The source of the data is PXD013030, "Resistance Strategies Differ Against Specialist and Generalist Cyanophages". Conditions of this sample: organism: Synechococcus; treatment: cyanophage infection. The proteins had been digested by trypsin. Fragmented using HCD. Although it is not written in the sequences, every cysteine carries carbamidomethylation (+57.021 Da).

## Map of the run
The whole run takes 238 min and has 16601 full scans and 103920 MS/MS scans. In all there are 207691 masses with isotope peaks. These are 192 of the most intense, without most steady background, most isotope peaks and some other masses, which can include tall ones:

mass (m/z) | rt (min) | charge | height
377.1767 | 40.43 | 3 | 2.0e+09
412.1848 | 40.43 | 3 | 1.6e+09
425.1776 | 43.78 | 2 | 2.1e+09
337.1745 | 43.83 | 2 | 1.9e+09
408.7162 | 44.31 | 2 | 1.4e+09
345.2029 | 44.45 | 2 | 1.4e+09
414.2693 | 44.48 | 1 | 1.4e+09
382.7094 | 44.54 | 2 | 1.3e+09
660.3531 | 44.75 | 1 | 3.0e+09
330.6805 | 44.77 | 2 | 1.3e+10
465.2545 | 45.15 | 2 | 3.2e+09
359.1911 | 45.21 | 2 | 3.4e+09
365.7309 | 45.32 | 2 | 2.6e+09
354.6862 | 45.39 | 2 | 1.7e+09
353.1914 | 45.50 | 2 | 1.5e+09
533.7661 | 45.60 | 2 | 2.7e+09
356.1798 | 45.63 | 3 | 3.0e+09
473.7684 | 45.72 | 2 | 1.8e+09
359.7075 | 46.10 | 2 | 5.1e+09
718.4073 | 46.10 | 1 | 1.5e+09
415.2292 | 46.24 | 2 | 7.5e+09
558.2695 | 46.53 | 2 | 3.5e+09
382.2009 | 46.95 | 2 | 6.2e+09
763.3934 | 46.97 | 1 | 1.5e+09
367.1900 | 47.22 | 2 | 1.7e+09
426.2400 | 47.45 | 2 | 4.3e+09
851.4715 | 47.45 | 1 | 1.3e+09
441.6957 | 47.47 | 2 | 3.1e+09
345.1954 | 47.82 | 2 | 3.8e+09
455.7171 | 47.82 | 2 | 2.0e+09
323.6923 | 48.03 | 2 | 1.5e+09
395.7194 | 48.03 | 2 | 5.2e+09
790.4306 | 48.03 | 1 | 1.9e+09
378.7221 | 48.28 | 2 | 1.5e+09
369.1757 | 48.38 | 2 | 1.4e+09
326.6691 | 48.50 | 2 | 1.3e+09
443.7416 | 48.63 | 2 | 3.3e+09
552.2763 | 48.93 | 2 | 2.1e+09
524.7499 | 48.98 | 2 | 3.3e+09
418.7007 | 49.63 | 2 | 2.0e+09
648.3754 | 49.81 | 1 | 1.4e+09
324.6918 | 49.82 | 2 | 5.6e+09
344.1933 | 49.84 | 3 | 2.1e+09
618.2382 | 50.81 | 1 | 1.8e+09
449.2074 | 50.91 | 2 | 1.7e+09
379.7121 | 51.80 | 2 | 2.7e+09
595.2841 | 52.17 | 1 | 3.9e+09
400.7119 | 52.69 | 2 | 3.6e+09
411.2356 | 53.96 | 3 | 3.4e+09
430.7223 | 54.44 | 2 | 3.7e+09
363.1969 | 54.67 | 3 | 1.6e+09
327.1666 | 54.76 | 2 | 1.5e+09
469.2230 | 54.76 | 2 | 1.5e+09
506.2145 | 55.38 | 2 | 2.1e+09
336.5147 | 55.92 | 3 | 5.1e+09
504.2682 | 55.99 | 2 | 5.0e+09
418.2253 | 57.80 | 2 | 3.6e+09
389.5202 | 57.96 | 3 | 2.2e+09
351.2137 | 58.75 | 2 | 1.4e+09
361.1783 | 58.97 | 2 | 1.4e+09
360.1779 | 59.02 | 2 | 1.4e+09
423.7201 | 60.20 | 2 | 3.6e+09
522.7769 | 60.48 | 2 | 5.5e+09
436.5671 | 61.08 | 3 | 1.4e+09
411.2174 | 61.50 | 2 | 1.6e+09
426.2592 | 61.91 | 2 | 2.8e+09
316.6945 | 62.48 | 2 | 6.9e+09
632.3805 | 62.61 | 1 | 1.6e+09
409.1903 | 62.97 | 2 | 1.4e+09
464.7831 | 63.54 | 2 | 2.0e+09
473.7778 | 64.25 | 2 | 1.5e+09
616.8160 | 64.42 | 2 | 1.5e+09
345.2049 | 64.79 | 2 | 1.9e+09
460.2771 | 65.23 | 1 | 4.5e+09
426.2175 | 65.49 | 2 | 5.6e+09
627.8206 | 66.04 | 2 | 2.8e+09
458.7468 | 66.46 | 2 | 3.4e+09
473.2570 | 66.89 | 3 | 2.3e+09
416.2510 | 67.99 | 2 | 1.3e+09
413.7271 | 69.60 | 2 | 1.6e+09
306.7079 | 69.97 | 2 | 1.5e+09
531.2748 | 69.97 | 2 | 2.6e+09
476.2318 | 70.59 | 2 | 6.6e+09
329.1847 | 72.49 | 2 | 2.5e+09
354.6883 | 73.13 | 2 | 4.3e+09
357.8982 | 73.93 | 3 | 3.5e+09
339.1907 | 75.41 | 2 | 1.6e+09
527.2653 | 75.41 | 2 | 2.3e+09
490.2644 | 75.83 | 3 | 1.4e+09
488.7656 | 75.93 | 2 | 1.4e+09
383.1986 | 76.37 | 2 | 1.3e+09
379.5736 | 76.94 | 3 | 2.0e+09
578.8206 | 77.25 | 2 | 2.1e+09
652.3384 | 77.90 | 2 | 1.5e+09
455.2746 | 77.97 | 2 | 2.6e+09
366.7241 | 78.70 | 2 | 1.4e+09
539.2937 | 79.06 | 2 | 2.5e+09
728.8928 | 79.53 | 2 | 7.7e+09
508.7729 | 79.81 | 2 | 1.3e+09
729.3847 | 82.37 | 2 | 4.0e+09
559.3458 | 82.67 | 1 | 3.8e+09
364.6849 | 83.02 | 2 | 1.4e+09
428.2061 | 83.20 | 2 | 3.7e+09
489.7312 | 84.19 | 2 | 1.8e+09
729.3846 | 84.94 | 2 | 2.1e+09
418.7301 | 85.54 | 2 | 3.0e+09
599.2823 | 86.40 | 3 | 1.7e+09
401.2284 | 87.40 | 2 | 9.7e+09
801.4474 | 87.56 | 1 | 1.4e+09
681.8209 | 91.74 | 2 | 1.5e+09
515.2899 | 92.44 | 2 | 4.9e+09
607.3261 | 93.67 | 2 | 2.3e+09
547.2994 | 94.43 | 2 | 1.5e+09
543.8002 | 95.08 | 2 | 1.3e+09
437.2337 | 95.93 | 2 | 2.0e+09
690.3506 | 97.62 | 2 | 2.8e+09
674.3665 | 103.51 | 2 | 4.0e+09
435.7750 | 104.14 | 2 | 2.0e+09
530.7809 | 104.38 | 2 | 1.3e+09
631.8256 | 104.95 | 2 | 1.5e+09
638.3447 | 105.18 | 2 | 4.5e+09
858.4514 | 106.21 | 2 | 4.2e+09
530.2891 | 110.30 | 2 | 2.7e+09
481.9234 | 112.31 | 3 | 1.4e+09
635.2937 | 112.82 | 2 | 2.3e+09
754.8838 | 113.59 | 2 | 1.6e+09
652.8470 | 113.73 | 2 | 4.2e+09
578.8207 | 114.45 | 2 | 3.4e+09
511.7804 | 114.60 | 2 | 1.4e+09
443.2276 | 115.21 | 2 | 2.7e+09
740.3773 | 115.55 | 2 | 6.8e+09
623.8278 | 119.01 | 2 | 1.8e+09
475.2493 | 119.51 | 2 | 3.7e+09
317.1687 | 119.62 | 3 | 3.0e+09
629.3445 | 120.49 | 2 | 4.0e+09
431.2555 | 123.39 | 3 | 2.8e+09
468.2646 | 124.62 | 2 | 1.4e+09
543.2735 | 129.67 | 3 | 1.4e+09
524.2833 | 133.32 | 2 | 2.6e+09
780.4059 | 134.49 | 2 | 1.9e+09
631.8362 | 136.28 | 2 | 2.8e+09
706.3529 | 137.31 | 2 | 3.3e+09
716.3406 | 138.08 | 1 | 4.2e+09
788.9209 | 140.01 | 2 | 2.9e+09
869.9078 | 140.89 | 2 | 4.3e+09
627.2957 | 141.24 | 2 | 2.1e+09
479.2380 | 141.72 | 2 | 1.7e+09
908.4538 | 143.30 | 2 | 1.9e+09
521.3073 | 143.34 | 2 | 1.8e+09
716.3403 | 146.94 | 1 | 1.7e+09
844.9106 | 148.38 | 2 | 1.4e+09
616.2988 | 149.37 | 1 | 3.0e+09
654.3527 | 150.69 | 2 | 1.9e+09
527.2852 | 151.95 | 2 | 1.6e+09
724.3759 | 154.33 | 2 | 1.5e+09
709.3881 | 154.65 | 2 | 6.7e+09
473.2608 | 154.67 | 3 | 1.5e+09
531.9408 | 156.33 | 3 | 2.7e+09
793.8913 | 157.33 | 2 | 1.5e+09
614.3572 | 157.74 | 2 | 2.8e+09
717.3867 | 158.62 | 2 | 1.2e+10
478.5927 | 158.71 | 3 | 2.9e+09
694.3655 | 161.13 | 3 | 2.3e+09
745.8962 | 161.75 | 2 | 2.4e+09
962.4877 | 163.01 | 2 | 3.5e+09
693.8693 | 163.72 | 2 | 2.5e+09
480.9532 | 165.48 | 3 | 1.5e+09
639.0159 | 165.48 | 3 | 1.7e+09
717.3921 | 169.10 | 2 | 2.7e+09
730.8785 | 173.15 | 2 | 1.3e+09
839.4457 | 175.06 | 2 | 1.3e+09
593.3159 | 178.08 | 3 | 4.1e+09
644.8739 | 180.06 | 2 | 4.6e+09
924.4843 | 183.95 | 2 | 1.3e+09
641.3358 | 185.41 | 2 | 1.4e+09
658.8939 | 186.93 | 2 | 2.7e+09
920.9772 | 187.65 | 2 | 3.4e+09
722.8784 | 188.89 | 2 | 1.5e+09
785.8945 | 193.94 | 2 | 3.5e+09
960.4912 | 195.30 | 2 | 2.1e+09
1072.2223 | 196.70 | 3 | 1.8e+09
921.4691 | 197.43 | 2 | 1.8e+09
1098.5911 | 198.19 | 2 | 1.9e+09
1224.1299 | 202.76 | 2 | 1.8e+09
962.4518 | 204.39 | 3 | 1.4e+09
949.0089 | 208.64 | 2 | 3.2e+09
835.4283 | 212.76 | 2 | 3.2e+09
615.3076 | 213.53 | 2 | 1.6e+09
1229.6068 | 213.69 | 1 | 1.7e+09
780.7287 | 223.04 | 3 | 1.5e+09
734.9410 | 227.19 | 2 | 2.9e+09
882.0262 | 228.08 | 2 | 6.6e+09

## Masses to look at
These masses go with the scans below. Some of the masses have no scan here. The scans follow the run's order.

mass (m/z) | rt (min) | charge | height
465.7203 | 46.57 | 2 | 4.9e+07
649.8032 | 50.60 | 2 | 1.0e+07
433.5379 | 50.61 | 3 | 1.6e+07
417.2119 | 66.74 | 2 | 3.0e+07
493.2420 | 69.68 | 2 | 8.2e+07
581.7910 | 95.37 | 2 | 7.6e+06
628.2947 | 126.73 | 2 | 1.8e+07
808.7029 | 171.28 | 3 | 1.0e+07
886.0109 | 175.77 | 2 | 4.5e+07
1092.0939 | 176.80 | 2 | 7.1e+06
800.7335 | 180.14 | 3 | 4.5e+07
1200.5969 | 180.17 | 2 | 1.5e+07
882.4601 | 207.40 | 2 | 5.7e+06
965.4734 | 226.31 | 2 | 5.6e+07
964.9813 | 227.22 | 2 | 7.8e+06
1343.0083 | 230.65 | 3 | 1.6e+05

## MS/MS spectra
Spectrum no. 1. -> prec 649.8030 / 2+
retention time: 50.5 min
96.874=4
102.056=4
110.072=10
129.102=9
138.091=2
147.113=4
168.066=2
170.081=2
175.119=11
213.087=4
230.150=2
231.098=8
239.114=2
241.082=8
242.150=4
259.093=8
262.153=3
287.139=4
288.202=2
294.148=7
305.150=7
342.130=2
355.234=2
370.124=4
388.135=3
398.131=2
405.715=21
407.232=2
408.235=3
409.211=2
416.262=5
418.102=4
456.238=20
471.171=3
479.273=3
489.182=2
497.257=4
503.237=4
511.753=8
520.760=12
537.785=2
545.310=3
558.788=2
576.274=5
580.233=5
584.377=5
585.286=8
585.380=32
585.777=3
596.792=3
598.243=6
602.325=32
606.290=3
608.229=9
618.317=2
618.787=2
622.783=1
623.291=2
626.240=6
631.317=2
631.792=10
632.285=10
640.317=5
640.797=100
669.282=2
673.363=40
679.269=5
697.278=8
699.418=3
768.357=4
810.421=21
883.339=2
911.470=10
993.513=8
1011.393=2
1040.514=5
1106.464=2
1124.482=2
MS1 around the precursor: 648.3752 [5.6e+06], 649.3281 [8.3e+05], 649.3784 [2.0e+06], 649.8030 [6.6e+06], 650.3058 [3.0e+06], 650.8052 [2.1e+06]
Candidate: EEETHAGEQLR [0.99]
Peak identities:
* 640.80 = precursor-18(2+)
* 673.36 = y6
* 602.33 = y5
* 405.72 = y7(2+)
* 810.42 = y7
* 456.24 = y8(2+)
* 520.76 = y9(2+)
* 175.12 = y1
* 911.47 = y8
* 110.07 = H immonium
* 608.23 = b5-18
* 697.28 = b6
* 231.10 = a2
* 585.29 = y10(2+)
* 259.09 = b2
* 241.08 = b2-18
* 511.75 = y9-18(2+)
* 598.24 = a5
* 626.24 = b5
* 576.27 = y10-18(2+)
* 416.26 = y3
* 679.27 = b6-18
* 1040.51 = y9
* 102.06 = a1
* 370.12 = b3-18
* 242.15 = int. QL
* 545.31 = y4
* 471.17 = b4-18
* 388.14 = b3
* 239.11 = int. TH
* 1124.48 = b10
* 288.20 = y2
* 669.28 = a6
* 489.18 = b4
* 1011.39 = b9
* 883.34 = b8
* 1106.46 = b10-18

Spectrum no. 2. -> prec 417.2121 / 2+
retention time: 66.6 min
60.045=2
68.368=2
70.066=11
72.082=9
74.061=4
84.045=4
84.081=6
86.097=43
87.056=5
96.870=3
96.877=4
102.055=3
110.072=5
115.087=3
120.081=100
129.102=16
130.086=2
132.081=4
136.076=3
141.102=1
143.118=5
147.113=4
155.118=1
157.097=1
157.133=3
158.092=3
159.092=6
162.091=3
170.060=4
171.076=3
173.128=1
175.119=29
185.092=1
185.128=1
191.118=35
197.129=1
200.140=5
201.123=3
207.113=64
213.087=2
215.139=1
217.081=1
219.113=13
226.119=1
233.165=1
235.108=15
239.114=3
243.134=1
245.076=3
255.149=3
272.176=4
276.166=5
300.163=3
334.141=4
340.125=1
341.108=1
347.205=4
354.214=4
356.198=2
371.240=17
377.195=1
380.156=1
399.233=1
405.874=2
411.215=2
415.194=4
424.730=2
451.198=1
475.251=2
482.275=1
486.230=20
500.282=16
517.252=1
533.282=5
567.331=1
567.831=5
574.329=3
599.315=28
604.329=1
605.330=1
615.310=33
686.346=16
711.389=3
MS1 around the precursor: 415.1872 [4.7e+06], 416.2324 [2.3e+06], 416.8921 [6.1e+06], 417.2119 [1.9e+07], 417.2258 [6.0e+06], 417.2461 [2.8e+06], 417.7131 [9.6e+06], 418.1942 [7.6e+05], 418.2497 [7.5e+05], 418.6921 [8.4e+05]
Candidate: FADEPVR [0.98]
Peak identities:
* 120.08 = F immonium
* 191.12 = a2
* 615.31 = y5
* 175.12 = y1
* 371.24 = y3
* 500.28 = y4
* 686.35 = y6
* 219.11 = b2
* 70.07 = P immonium
* 72.08 = V immonium
* 84.05 = E-18 immonium
* 334.14 = b3
* 354.21 = y3-17
* 102.06 = E immonium
* 158.09 = y1-17
* 245.08 = int. DE
* 482.28 = y4-18
* 197.13 = int. PV
* 217.08 = int. DE-28

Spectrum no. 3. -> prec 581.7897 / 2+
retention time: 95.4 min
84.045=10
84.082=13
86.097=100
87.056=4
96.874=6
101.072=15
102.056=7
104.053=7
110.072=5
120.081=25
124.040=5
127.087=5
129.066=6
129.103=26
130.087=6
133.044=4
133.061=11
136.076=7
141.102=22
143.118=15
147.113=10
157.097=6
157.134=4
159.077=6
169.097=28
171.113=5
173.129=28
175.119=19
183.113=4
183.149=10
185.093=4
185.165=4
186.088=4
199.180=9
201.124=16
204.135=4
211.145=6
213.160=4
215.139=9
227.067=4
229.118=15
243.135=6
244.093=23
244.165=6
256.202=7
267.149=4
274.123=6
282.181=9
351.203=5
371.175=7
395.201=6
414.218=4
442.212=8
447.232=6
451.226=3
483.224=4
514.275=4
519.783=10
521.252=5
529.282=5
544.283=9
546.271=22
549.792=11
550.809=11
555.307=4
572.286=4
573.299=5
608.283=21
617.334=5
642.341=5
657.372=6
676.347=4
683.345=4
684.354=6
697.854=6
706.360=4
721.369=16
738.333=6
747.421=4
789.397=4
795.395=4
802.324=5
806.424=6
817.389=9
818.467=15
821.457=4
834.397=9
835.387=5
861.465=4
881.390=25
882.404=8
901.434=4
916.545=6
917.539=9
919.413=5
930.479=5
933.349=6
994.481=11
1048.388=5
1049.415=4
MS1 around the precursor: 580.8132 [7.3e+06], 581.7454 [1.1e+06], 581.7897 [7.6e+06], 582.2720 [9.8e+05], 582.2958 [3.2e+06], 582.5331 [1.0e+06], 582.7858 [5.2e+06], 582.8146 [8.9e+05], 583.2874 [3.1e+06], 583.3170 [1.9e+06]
Candidate: APLCISAAM(+15.99)GR [0.99]
Peak identities:
* 86.10 = L/I immonium
* 169.10 = b2
* 881.39 = y8
* 141.10 = a2
* 546.27 = y10(2+)
* 608.28 = y6
* 175.12 = y1
* 721.37 = y7
* 994.48 = y9
* 549.79 = precursor-64(2+)
* 544.28 = y6-64
* 282.18 = b3
* 442.21 = b4
* 371.18 = int. PLC
* 104.05 = M immonium
* 657.37 = y7-64
* 521.25 = y5
* 930.48 = y9-64
* 514.28 = y10-64(2+)
* 133.04 = C(cam) immonium
* 414.22 = a4

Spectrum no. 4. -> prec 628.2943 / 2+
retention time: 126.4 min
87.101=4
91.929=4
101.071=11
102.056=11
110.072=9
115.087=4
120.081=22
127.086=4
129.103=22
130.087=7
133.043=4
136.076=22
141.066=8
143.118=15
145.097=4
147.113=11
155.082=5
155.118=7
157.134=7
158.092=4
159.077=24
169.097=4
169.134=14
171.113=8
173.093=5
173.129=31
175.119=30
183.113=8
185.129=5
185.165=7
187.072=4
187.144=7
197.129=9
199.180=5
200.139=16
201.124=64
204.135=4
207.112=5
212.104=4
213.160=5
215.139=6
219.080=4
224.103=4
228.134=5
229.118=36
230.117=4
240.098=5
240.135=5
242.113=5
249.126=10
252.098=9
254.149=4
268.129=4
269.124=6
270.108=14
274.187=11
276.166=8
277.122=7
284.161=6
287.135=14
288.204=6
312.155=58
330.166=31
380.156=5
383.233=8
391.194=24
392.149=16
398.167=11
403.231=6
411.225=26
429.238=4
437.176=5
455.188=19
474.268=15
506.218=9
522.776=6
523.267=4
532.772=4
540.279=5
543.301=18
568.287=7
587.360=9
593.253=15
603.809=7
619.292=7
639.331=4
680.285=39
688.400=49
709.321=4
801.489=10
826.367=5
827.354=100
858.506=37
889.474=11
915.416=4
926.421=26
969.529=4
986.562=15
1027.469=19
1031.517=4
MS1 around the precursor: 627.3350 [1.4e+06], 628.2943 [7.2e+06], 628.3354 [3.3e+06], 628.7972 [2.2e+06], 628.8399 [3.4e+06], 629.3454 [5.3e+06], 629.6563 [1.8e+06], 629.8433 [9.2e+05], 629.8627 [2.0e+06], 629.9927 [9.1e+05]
Candidate: DLTVFSSN(+0.98)SER [0.99]
Peak identities:
* 827.35 = y7
* 201.12 = a2
* 312.16 = b3-18
* 680.29 = y6
* 229.12 = b2
* 330.17 = b3
* 175.12 = y1
* 411.23 = b4-18
* 926.42 = y8
* 391.19 = y3
* 120.08 = F immonium
* 1027.47 = y9
* 593.25 = y5
* 287.14 = y2-17
* 102.06 = E immonium
* 197.13 = int. LT-18
* 506.22 = y4
* 187.14 = int. LT-28
* 619.29 = precursor-18(2+)
* 215.14 = int. LT
* 158.09 = y1-17
* 429.24 = b4

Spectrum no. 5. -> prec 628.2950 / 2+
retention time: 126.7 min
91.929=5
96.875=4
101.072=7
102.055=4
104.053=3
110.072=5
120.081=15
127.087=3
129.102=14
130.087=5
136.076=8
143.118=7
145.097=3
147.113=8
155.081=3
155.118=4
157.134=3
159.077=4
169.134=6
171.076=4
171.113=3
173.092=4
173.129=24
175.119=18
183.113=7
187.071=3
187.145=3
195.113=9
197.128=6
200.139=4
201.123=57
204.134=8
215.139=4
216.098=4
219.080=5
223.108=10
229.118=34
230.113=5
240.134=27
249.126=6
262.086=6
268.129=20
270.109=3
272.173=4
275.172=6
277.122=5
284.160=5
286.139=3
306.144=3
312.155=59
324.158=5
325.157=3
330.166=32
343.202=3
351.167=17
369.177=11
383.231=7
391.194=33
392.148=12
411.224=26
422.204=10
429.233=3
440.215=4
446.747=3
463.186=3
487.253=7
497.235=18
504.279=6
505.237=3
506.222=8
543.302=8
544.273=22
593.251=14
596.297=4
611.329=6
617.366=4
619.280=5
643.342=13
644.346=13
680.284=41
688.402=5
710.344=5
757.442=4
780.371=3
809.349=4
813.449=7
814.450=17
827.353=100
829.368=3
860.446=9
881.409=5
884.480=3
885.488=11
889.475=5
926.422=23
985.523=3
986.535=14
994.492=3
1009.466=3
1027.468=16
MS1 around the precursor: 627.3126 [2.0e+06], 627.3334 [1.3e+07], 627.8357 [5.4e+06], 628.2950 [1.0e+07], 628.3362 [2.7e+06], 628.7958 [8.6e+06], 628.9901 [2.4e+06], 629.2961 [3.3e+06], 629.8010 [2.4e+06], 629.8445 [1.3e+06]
The same precursor as scan 4 and at about the same time. The peaks in common include that scan's y1, y3, y4, y5, y6, y7, y8 and y9.
Candidate: DLTVFSSN(+0.98)SER [0.98]
Peak identities:
* 827.35 = y7
* 312.16 = b3-18
* 201.12 = a2
* 680.28 = y6
* 229.12 = b2
* 391.19 = y3
* 330.17 = b3
* 411.22 = b4-18
* 926.42 = y8
* 175.12 = y1
* 1027.47 = y9
* 120.08 = F immonium
* 593.25 = y5
* 506.22 = y4
* 197.13 = int. LT-18
* 809.35 = y7-18
* 215.14 = int. LT
* 102.06 = E immonium
* 429.23 = b4
* 1009.47 = y9-18
* 505.24 = y9-18(2+)
* 187.15 = int. LT-28

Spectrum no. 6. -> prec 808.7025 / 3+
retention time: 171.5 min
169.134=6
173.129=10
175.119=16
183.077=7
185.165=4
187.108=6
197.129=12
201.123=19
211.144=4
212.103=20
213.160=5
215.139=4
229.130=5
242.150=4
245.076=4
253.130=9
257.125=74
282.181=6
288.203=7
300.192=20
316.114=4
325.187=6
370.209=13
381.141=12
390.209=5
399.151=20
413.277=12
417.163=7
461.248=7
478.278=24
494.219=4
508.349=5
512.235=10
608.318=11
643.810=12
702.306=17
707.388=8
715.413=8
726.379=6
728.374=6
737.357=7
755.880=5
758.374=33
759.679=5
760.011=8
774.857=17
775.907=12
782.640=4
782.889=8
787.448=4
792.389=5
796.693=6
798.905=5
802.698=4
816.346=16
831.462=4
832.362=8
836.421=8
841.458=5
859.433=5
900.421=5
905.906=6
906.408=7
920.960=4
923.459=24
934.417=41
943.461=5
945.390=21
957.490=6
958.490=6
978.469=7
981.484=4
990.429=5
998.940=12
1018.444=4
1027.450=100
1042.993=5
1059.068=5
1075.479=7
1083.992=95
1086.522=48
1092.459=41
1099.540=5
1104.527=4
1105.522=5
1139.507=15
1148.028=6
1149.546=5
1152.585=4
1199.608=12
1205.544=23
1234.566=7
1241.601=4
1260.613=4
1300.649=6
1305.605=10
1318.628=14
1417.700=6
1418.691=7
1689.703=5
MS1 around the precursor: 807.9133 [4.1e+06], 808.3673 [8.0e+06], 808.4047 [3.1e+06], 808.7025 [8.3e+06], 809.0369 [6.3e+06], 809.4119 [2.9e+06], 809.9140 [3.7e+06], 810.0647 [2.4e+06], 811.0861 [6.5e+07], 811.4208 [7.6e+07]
Candidate: unknown

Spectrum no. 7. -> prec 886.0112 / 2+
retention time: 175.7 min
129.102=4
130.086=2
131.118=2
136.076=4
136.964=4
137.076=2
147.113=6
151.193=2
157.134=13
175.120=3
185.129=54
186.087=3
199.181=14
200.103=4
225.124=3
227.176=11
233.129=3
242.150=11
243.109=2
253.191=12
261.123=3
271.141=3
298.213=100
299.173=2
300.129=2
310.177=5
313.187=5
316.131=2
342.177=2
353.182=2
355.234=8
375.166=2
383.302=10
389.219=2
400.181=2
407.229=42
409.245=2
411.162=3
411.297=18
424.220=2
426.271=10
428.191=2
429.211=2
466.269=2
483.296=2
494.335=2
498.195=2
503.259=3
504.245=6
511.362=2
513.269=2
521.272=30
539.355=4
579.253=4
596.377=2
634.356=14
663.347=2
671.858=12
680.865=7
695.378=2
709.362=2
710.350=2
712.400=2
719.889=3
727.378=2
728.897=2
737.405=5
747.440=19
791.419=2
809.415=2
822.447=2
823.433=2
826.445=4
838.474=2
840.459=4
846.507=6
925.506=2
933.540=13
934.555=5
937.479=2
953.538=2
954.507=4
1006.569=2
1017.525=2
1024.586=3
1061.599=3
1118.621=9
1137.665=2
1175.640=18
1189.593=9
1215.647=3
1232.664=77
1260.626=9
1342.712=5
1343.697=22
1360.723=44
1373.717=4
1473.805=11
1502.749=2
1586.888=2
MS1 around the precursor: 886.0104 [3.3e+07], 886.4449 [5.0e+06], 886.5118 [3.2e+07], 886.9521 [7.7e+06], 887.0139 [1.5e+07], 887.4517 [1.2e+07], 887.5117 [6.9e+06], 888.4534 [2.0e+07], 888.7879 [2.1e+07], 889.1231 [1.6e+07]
Candidate: ALLIQGGGQSVLLNPYK [0.99]
Peak identities:
* 298.21 = b3
* 1232.66 = y12
* 185.13 = b2
* 1360.72 = y13
* 407.23 = y3
* 521.27 = y4
* 1343.70 = y13-17
* 747.44 = y6
* 411.30 = b4
* 1175.64 = y11
* 199.18 = int. LL-28
* 634.36 = y5
* 157.13 = a2
* 933.54 = y8
* 671.86 = y13-18(2+)
* 242.15 = int. IQ
* 227.18 = int. LL
* 1473.81 = y14
* 383.30 = a4
* 1118.62 = y10
* 355.23 = int. LIQ
* 680.87 = y13(2+)
* 147.11 = y1
* 504.25 = y4-17
* 846.51 = y7
* 310.18 = y2
* 1342.71 = y13-18
* 737.41 = y14(2+)
* 539.36 = b5
* 136.08 = Y immonium
* 129.10 = y1-18
* 1215.65 = y12-17
* 186.09 = int. QG
* 1061.60 = y9
* 503.26 = y4-18
* 233.13 = int. PY-28
* 261.12 = int. PY
* 1024.59 = b11
* 1137.67 = b12
* 838.47 = b9
* 596.38 = b6
* 130.09 = y1-17
* 1586.89 = y15
* 299.17 = int. IQG
* 1006.57 = b11-18
* 300.13 = int. QGGG
* 925.51 = b10
* 728.90 = y14-17(2+)
* 389.22 = y3-18
* 375.17 = int. NPY
* 243.11 = int. QGG
* 511.36 = a5

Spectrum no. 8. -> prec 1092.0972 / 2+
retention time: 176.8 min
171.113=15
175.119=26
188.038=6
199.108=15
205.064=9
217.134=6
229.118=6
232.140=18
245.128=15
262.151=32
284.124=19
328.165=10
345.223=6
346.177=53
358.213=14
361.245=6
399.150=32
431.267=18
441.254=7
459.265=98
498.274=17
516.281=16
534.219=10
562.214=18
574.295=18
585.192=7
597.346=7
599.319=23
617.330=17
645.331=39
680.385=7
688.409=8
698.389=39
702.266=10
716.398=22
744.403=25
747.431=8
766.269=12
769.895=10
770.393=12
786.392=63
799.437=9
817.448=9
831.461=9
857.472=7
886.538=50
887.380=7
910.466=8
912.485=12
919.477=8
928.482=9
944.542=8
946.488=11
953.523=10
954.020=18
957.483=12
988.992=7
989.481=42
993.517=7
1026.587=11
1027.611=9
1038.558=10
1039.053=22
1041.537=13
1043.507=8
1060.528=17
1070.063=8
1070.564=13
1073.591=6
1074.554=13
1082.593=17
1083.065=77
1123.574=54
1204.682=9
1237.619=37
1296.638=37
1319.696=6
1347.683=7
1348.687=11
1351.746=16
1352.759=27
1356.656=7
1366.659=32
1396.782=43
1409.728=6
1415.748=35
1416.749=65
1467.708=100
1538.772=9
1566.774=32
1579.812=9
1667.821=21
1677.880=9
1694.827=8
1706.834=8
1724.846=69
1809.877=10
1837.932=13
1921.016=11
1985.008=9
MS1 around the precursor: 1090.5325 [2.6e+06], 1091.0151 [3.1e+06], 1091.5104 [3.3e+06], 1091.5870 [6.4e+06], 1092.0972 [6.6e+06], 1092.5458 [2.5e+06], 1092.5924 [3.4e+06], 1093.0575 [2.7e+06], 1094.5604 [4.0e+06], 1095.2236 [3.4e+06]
Candidate: RLGAICDAVQPDLIVGIESR isolated at M+1 [0.65]
Peak identities:
* 1083.07 = precursor-17(2+)
* 786.39 = b7
* 886.54 = y8
* 1396.78 = y13
* 1296.64 = b12
* 262.15 = y2
* 175.12 = y1
* 1921.02 = b18
* 928.48 = y17(2+)
* 919.48 = y17-18(2+)
* 1409.73 = b13

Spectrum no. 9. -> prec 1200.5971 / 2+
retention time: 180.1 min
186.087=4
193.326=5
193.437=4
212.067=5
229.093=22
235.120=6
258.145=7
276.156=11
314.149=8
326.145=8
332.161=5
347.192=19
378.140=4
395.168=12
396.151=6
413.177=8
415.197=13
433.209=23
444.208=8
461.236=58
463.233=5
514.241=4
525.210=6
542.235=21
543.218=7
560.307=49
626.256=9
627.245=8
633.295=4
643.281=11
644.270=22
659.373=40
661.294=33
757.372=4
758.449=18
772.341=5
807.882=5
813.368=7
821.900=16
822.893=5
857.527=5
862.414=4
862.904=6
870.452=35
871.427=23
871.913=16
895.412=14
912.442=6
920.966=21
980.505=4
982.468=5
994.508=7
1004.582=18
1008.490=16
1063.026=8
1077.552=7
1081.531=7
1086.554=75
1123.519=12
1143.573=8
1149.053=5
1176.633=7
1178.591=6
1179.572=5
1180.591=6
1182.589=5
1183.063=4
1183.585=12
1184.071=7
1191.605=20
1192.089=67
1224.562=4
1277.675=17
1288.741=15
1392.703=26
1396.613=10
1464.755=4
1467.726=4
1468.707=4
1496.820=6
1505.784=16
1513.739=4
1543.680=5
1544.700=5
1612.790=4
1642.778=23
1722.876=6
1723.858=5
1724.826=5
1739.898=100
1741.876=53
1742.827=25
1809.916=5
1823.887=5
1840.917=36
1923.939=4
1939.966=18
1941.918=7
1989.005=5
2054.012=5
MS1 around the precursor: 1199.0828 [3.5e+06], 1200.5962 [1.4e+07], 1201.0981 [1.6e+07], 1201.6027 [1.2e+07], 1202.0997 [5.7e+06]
Candidate: NNPSFTPHLDTGDFVVVVNAEK [0.99]
Peak identities:
* 1739.90 = y16
* 1086.55 = y20(2+)
* 1192.09 = precursor-17(2+)
* 461.24 = y4
* 560.31 = y5
* 659.37 = y6
* 1840.92 = b17
* 870.45 = y16(2+)
* 661.29 = b6
* 1392.70 = y13
* 871.43 = b16(2+)
* 1642.78 = b15
* 433.21 = int. PSFT
* 229.09 = b2
* 644.27 = b6-17
* 920.97 = y17(2+)
* 542.24 = b5-18
* 1191.61 = precursor-18(2+)
* 347.19 = y3
* 758.45 = y7
* 1004.58 = y9
* 1939.97 = b18
* 1277.68 = y12
* 1008.49 = b9
* 1505.78 = y14
* 895.41 = b8
* 395.17 = b4-18
* 1123.52 = b10
* 643.28 = b6-18
* 276.16 = y2
* 1396.61 = b13
* 1063.03 = b20(2+)
* 314.15 = int. PSF-18
* 1143.57 = y21(2+)
* 326.15 = b3
* 444.21 = y4-17
* 413.18 = b4
* 994.51 = y18(2+)
* 258.15 = y2-18
* 1176.63 = y11
* 813.37 = b15-17(2+)
* 543.22 = b5-17
* 1077.55 = y20-18(2+)
* 235.12 = int. PH
* 1722.88 = y16-17
* 912.44 = b17-17(2+)
* 862.90 = b16-17(2+)
* 396.15 = b4-17
* 772.34 = b14(2+)
* 212.07 = b2-17
* 2054.01 = b19
* 1543.68 = b14
* 332.16 = int. PSF
* 1823.89 = b17-17
* 463.23 = int. PHLD
* 1224.56 = b11
* 862.41 = b16-18(2+)
* 186.09 = int. NA
* 633.30 = a6

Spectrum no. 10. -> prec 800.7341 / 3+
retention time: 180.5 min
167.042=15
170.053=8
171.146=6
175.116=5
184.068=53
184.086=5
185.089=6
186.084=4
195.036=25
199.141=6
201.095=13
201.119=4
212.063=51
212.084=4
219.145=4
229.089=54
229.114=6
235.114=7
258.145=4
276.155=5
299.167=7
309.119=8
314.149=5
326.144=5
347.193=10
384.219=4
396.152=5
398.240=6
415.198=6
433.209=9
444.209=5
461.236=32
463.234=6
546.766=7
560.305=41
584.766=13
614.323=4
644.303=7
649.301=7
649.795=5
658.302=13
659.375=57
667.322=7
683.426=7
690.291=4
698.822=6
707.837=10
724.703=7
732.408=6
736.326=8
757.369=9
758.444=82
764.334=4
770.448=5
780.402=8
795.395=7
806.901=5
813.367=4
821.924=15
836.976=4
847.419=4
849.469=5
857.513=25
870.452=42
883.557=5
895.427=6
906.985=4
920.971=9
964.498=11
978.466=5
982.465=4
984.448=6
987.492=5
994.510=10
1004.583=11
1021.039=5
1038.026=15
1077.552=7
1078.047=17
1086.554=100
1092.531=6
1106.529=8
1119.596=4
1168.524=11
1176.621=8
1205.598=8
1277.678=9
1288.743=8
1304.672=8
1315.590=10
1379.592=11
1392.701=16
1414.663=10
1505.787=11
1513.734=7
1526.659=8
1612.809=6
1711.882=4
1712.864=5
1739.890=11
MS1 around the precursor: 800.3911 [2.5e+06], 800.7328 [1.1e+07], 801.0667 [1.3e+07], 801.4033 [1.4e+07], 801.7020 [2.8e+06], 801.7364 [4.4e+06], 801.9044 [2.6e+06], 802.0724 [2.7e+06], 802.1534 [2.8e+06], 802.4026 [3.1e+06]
The same neutral mass as scan 9, at another charge and at about the same time. Recurring here: that scan's y12, y13, y14, y16, y16(2+), y17(2+), y18(2+) and y20(2+).
Candidate: NNPSFTPHLDTGDFVVVVNAEK [0.99]
Peak identities:
* 1086.55 = y20(2+)
* 758.44 = y7
* 659.38 = y6
* 229.09 = b2
* 212.06 = b2-17
* 870.45 = y16(2+)
* 560.31 = y5
* 461.24 = y4
* 857.51 = y8
* 1078.05 = y20-17(2+)
* 1392.70 = y13
* 821.92 = y15(2+)
* 1038.03 = y19(2+)
* 201.10 = a2
* 1379.59 = b13-17
* 1004.58 = y9
* 1505.79 = y14
* 1739.89 = y16
* 347.19 = y3
* 994.51 = y18(2+)
* 920.97 = y17(2+)
* 433.21 = int. PSFT
* 1277.68 = y12
* 1176.62 = y11
* 1526.66 = b14-17
* 309.12 = b3-17
* 1077.55 = y20-18(2+)
* 667.32 = int. PSFTPH
* 724.70 = y20(3+)
* 463.23 = int. PHLD
* 698.82 = b13(2+)
* 326.14 = b3
* 276.16 = y2
* 444.21 = y4-17
* 396.15 = b4-17
* 258.15 = y2-18
* 690.29 = b13-17(2+)
* 813.37 = b15-17(2+)
* 1119.60 = y10

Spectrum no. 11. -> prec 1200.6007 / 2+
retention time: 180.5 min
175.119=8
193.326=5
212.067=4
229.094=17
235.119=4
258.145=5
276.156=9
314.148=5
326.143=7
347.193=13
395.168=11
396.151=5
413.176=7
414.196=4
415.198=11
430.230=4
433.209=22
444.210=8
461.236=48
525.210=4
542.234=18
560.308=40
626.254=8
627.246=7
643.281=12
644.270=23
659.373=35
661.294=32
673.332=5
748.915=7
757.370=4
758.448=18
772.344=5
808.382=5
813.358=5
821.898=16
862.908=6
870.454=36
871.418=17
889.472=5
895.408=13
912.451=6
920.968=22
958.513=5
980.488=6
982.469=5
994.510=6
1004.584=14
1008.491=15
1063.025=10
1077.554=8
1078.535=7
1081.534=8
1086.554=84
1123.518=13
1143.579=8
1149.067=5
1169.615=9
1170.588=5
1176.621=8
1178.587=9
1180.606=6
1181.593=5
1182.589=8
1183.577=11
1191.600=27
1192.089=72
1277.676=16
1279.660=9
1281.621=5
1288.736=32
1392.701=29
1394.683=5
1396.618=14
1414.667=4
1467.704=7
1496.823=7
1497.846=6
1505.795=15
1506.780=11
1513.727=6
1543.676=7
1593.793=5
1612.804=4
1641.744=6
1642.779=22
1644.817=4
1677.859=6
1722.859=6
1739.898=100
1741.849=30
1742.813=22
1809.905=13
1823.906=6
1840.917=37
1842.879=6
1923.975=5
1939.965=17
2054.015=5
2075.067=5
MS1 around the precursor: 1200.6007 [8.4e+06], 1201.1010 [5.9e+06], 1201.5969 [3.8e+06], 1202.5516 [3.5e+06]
Same neutral mass as scan 10, in a different charge state and at about the same time. The peaks in common include scan 10's y12, y13, y14, y16, y16(2+), y17(2+), y18(2+) and y20(2+).
Candidate: NNPSFTPHLDTGDFVVVVNAEK [0.99]
Peak identities:
* 1739.90 = y16
* 1086.55 = y20(2+)
* 1192.09 = precursor-17(2+)
* 461.24 = y4
* 560.31 = y5
* 870.45 = y16(2+)
* 659.37 = y6
* 661.29 = b6
* 1392.70 = y13
* 1191.60 = precursor-18(2+)
* 644.27 = b6-17
* 433.21 = int. PSFT
* 920.97 = y17(2+)
* 542.23 = b5-18
* 758.45 = y7
* 871.42 = b16(2+)
* 1939.97 = b18
* 229.09 = b2
* 1277.68 = y12
* 1008.49 = b9
* 1505.80 = y14
* 1004.58 = y9
* 1396.62 = b13
* 347.19 = y3
* 1123.52 = b10
* 895.41 = b8
* 643.28 = b6-18
* 395.17 = b4-18
* 1063.03 = b20(2+)
* 276.16 = y2
* 1176.62 = y11
* 1077.55 = y20-18(2+)
* 444.21 = y4-17
* 1143.58 = y21(2+)
* 326.14 = b3
* 413.18 = b4
* 1543.68 = b14
* 1823.91 = y17-17
* 862.91 = b16-17(2+)
* 994.51 = y18(2+)
* 1722.86 = y16-17
* 2054.02 = b19
* 258.15 = y2-18
* 396.15 = b4-17
* 2075.07 = y19
* 813.36 = b15-17(2+)
* 772.34 = b14(2+)
* 212.07 = b2-17
* 414.20 = int. VNAE
* 235.12 = int. PH

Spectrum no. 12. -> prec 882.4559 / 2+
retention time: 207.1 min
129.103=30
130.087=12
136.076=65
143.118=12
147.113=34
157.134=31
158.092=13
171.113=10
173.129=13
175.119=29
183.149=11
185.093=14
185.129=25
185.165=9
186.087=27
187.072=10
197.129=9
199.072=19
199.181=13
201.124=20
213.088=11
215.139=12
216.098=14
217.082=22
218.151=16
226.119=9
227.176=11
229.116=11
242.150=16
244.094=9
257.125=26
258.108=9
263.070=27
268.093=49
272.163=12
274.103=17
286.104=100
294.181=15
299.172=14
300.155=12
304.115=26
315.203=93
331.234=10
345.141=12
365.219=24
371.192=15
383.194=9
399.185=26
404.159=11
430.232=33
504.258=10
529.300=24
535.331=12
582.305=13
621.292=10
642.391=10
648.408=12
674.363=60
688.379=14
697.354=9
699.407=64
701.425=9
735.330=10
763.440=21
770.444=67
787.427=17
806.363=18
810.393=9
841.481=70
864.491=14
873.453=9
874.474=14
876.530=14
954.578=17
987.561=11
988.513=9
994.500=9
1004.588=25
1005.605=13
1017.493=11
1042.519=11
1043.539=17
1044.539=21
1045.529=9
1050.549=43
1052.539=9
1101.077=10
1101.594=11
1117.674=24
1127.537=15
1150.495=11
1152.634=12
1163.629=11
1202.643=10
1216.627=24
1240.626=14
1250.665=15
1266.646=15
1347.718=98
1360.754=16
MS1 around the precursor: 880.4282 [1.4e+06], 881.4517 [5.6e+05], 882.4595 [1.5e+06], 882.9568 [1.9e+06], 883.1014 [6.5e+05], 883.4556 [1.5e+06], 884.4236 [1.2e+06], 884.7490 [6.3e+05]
Candidate: NAAM(+15.99)NEIQIDLGIAFK [0.90]
Peak identities:
* 147.11 = y1
* 129.10 = y1-18
* 186.09 = b2
* 257.13 = b3
* 1004.59 = y9
* 1117.67 = y10
* 365.22 = y3
* 763.44 = y7
* 1360.75 = y12
* 294.18 = y2
* 876.53 = y8
* 158.09 = a2
* 648.41 = y6
* 535.33 = y5
* 130.09 = y1-17
* 404.16 = b4
* 987.56 = y9-17
* 873.45 = precursor-18(2+)

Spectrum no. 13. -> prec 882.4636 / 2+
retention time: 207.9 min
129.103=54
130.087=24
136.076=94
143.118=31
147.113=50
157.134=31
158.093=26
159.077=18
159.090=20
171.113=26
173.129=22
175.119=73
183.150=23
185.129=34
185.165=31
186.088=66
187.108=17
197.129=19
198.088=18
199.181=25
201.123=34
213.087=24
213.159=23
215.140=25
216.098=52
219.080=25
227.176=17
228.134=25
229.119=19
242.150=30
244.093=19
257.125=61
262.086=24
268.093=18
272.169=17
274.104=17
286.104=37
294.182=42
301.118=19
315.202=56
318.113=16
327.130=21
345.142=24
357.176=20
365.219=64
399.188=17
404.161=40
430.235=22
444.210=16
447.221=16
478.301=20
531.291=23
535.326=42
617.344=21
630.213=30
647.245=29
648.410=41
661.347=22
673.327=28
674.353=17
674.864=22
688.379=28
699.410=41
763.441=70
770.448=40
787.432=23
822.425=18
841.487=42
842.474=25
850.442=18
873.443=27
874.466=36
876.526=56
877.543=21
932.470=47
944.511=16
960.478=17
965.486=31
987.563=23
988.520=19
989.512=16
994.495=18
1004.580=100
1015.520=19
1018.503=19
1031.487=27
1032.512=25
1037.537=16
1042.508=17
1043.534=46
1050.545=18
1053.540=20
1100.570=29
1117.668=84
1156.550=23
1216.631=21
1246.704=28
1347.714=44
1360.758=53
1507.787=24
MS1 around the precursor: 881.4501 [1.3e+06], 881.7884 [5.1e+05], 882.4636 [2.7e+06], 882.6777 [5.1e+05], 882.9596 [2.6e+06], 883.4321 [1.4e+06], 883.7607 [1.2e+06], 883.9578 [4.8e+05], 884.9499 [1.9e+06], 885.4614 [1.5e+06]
The same precursor as scan 12. Recurring here: that scan's y3, y5, y6, y7, y8, y9, y10 and y12.
Candidate: NAAM(+15.99)NEIQIDLGIAFK [0.90]
Peak identities:
* 1004.58 = y9
* 1117.67 = y10
* 763.44 = y7
* 186.09 = b2
* 365.22 = y3
* 257.13 = b3
* 876.53 = y8
* 129.10 = y1-18
* 1360.76 = y12
* 147.11 = y1
* 535.33 = y5
* 294.18 = y2
* 648.41 = y6
* 404.16 = b4
* 242.15 = int. GIA
* 647.25 = b6
* 1246.70 = y11
* 873.44 = precursor-18(2+)
* 158.09 = a2
* 130.09 = y1-17
* 1507.79 = y13
* 478.30 = y4
* 357.18 = int. NEI

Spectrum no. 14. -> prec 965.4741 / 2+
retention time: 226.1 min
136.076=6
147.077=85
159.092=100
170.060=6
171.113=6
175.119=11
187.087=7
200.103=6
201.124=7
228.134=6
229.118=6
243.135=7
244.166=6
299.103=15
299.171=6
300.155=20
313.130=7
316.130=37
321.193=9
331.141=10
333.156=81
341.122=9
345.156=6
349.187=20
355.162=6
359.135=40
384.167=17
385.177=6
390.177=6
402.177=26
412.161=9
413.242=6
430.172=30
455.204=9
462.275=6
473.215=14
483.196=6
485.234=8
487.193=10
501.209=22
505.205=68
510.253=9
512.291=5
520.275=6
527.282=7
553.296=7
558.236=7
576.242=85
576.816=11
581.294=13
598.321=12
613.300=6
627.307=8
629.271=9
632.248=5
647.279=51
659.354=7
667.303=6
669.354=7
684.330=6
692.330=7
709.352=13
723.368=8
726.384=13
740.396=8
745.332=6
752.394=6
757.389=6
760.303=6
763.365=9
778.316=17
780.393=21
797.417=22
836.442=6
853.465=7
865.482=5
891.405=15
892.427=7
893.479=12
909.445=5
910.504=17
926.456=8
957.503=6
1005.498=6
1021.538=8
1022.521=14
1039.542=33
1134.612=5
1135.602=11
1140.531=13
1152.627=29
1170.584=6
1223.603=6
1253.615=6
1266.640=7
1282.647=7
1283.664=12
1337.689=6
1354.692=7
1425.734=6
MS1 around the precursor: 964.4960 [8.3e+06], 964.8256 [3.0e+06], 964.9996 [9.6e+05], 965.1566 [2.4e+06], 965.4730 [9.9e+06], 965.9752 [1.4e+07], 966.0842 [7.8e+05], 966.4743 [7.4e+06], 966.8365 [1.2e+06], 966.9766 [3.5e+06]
Candidate: LGELNAQALELMAAN(+0.98)GWQ [0.99]
Peak identities:
* 159.09 = W immonium
* 147.08 = y1
* 576.24 = y5
* 333.16 = y2
* 505.21 = y4
* 647.28 = y6
* 359.14 = int. N(+0.98)GW
* 316.13 = y2-17
* 1039.54 = b10
* 430.17 = int. AN(+0.98)GW
* 1152.63 = b11
* 797.42 = b8
* 780.39 = b8-17
* 300.16 = b3
* 910.50 = b9
* 778.32 = y7
* 891.41 = y8
* 1022.52 = b10-17
* 581.29 = b6-17
* 726.38 = b7
* 709.35 = b7-17
* 1283.66 = b12
* 598.32 = b6
* 893.48 = b9-17
* 1135.60 = b11-17
* 487.19 = y4-18
* 510.25 = b5-17
* 1021.54 = b10-18
* 527.28 = b5
* 1266.64 = b12-17
* 243.14 = int. EL
* 200.10 = int. AQ
* 228.13 = int. LN
* 413.24 = b4
* 1337.69 = b13-17
* 390.18 = y3
* 299.17 = int. LNA
* 171.11 = b2
* 1425.73 = b14
* 1134.61 = b11-18

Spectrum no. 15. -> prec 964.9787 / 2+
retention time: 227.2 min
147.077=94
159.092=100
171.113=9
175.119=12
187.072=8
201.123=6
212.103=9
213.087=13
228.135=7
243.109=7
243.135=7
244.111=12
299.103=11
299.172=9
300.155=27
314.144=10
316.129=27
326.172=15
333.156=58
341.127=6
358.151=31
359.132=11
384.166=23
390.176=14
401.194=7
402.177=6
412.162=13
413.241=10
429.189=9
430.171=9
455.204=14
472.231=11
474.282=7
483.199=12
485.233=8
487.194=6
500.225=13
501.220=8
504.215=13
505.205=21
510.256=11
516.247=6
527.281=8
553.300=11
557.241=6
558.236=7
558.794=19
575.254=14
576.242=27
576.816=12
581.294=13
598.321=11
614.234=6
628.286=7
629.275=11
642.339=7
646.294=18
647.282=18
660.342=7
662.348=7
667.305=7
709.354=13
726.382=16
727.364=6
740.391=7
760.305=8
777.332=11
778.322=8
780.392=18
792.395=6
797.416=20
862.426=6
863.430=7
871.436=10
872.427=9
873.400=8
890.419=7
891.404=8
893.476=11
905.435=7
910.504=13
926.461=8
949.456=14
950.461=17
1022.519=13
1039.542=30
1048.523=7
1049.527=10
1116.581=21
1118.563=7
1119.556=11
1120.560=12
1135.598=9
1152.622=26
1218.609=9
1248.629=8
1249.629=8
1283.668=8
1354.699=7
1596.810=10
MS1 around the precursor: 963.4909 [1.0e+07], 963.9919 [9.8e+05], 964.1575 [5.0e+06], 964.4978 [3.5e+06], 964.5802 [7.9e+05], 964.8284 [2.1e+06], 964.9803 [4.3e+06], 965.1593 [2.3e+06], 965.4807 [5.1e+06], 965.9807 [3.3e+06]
Compared with scan 14, the neutral mass is about 0.99 Da lighter. The peaks in common include scan 14's b8, b9, b10, b11, b12, y1, y2 and y3. Moved by the same mass: that scan's y4 to 504.22, y5 to 575.25, y6 to 646.29, y7 to 777.33, y8 to 890.42.
Candidate: LGELNAQALELMAANGWQ [0.99]
Peak identities:
* 159.09 = W immonium
* 147.08 = y1
* 333.16 = y2
* 358.15 = int. NGW
* 1039.54 = b10
* 300.16 = b3
* 316.13 = y2-17
* 1152.62 = b11
* 797.42 = b8
* 780.39 = b8-17
* 646.29 = y6
* 726.38 = b7
* 575.25 = y5
* 390.18 = y3
* 709.35 = b7-17
* 581.29 = b6-17
* 1022.52 = b10-17
* 910.50 = b9
* 504.22 = y4
* 510.26 = b5-17
* 893.48 = b9-17
* 598.32 = b6
* 629.28 = y6-17
* 777.33 = y7
* 1596.81 = b16
* 413.24 = b4
* 314.14 = int. NAQ
* 429.19 = int. ANGW
* 1135.60 = b11-17
* 171.11 = b2
* 299.17 = int. LNA
* 1283.67 = b12
* 187.07 = int. GE
* 873.40 = y8-17
* 760.31 = y7-17
* 527.28 = b5
* 243.11 = int. ANG
* 1354.70 = b13
* 228.14 = int. LN
* 890.42 = y8
* 558.24 = y5-17
* 243.14 = int. EL
* 487.19 = y4-17
Apparently also in the isolation window: IVSQLEDEGFVPDLVQAVSAESVATER, charge 3, m/z 963.49; its peaks: y1 175.12, y6 662.35, y8 862.43, y9 949.46, y10 1048.52

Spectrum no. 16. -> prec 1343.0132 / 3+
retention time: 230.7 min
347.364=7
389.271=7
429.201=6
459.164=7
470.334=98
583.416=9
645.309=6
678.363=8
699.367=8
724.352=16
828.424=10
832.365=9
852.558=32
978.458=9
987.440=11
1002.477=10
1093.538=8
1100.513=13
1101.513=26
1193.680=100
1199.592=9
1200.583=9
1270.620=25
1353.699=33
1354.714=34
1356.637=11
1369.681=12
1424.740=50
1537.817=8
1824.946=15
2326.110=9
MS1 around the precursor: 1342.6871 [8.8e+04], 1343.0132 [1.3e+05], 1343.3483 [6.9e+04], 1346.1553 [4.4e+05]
Candidate: VEIDEASAGDLVAVAGFDDVNIGETIACPDEPTALPLIK isolated at M+2 [0.85]
Peak identities:
* 1193.68 = y11
* 470.33 = y4
* 1424.74 = y13
* 1354.71 = y12 isotope
* 1353.70 = y12
* 852.56 = y8
* 1101.51 = b11 isotope
* 1270.62 = b13
* 1824.95 = y17
* 1100.51 = b11
* 1369.68 = b14
* 987.44 = b10
* 1199.59 = b12
* 583.42 = y5
* 1537.82 = y14
* 429.20 = int. IDEA

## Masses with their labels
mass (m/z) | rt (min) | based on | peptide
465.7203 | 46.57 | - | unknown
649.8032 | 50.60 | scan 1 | EEETHAGEQLR
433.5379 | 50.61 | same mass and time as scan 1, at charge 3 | EEETHAGEQLR
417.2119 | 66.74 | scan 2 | FADEPVR
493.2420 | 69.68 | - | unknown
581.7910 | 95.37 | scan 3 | APLCISAAM(+15.99)GR
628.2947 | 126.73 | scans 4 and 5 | DLTVFSSN(+0.98)SER
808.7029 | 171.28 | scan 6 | unknown
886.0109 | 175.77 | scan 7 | ALLIQGGGQSVLLNPYK
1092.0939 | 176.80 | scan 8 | RLGAICDAVQPDLIVGIESR isolated at M+1 (uncertain)
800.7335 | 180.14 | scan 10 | NNPSFTPHLDTGDFVVVVNAEK
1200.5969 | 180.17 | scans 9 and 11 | NNPSFTPHLDTGDFVVVVNAEK
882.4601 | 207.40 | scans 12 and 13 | NAAM(+15.99)NEIQIDLGIAFK
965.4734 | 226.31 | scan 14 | LGELNAQALELMAAN(+0.98)GWQ
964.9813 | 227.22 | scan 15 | LGELNAQALELMAANGWQ
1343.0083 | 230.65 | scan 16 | VEIDEASAGDLVAVAGFDDVNIGETIACPDEPTALPLIK isolated at M+2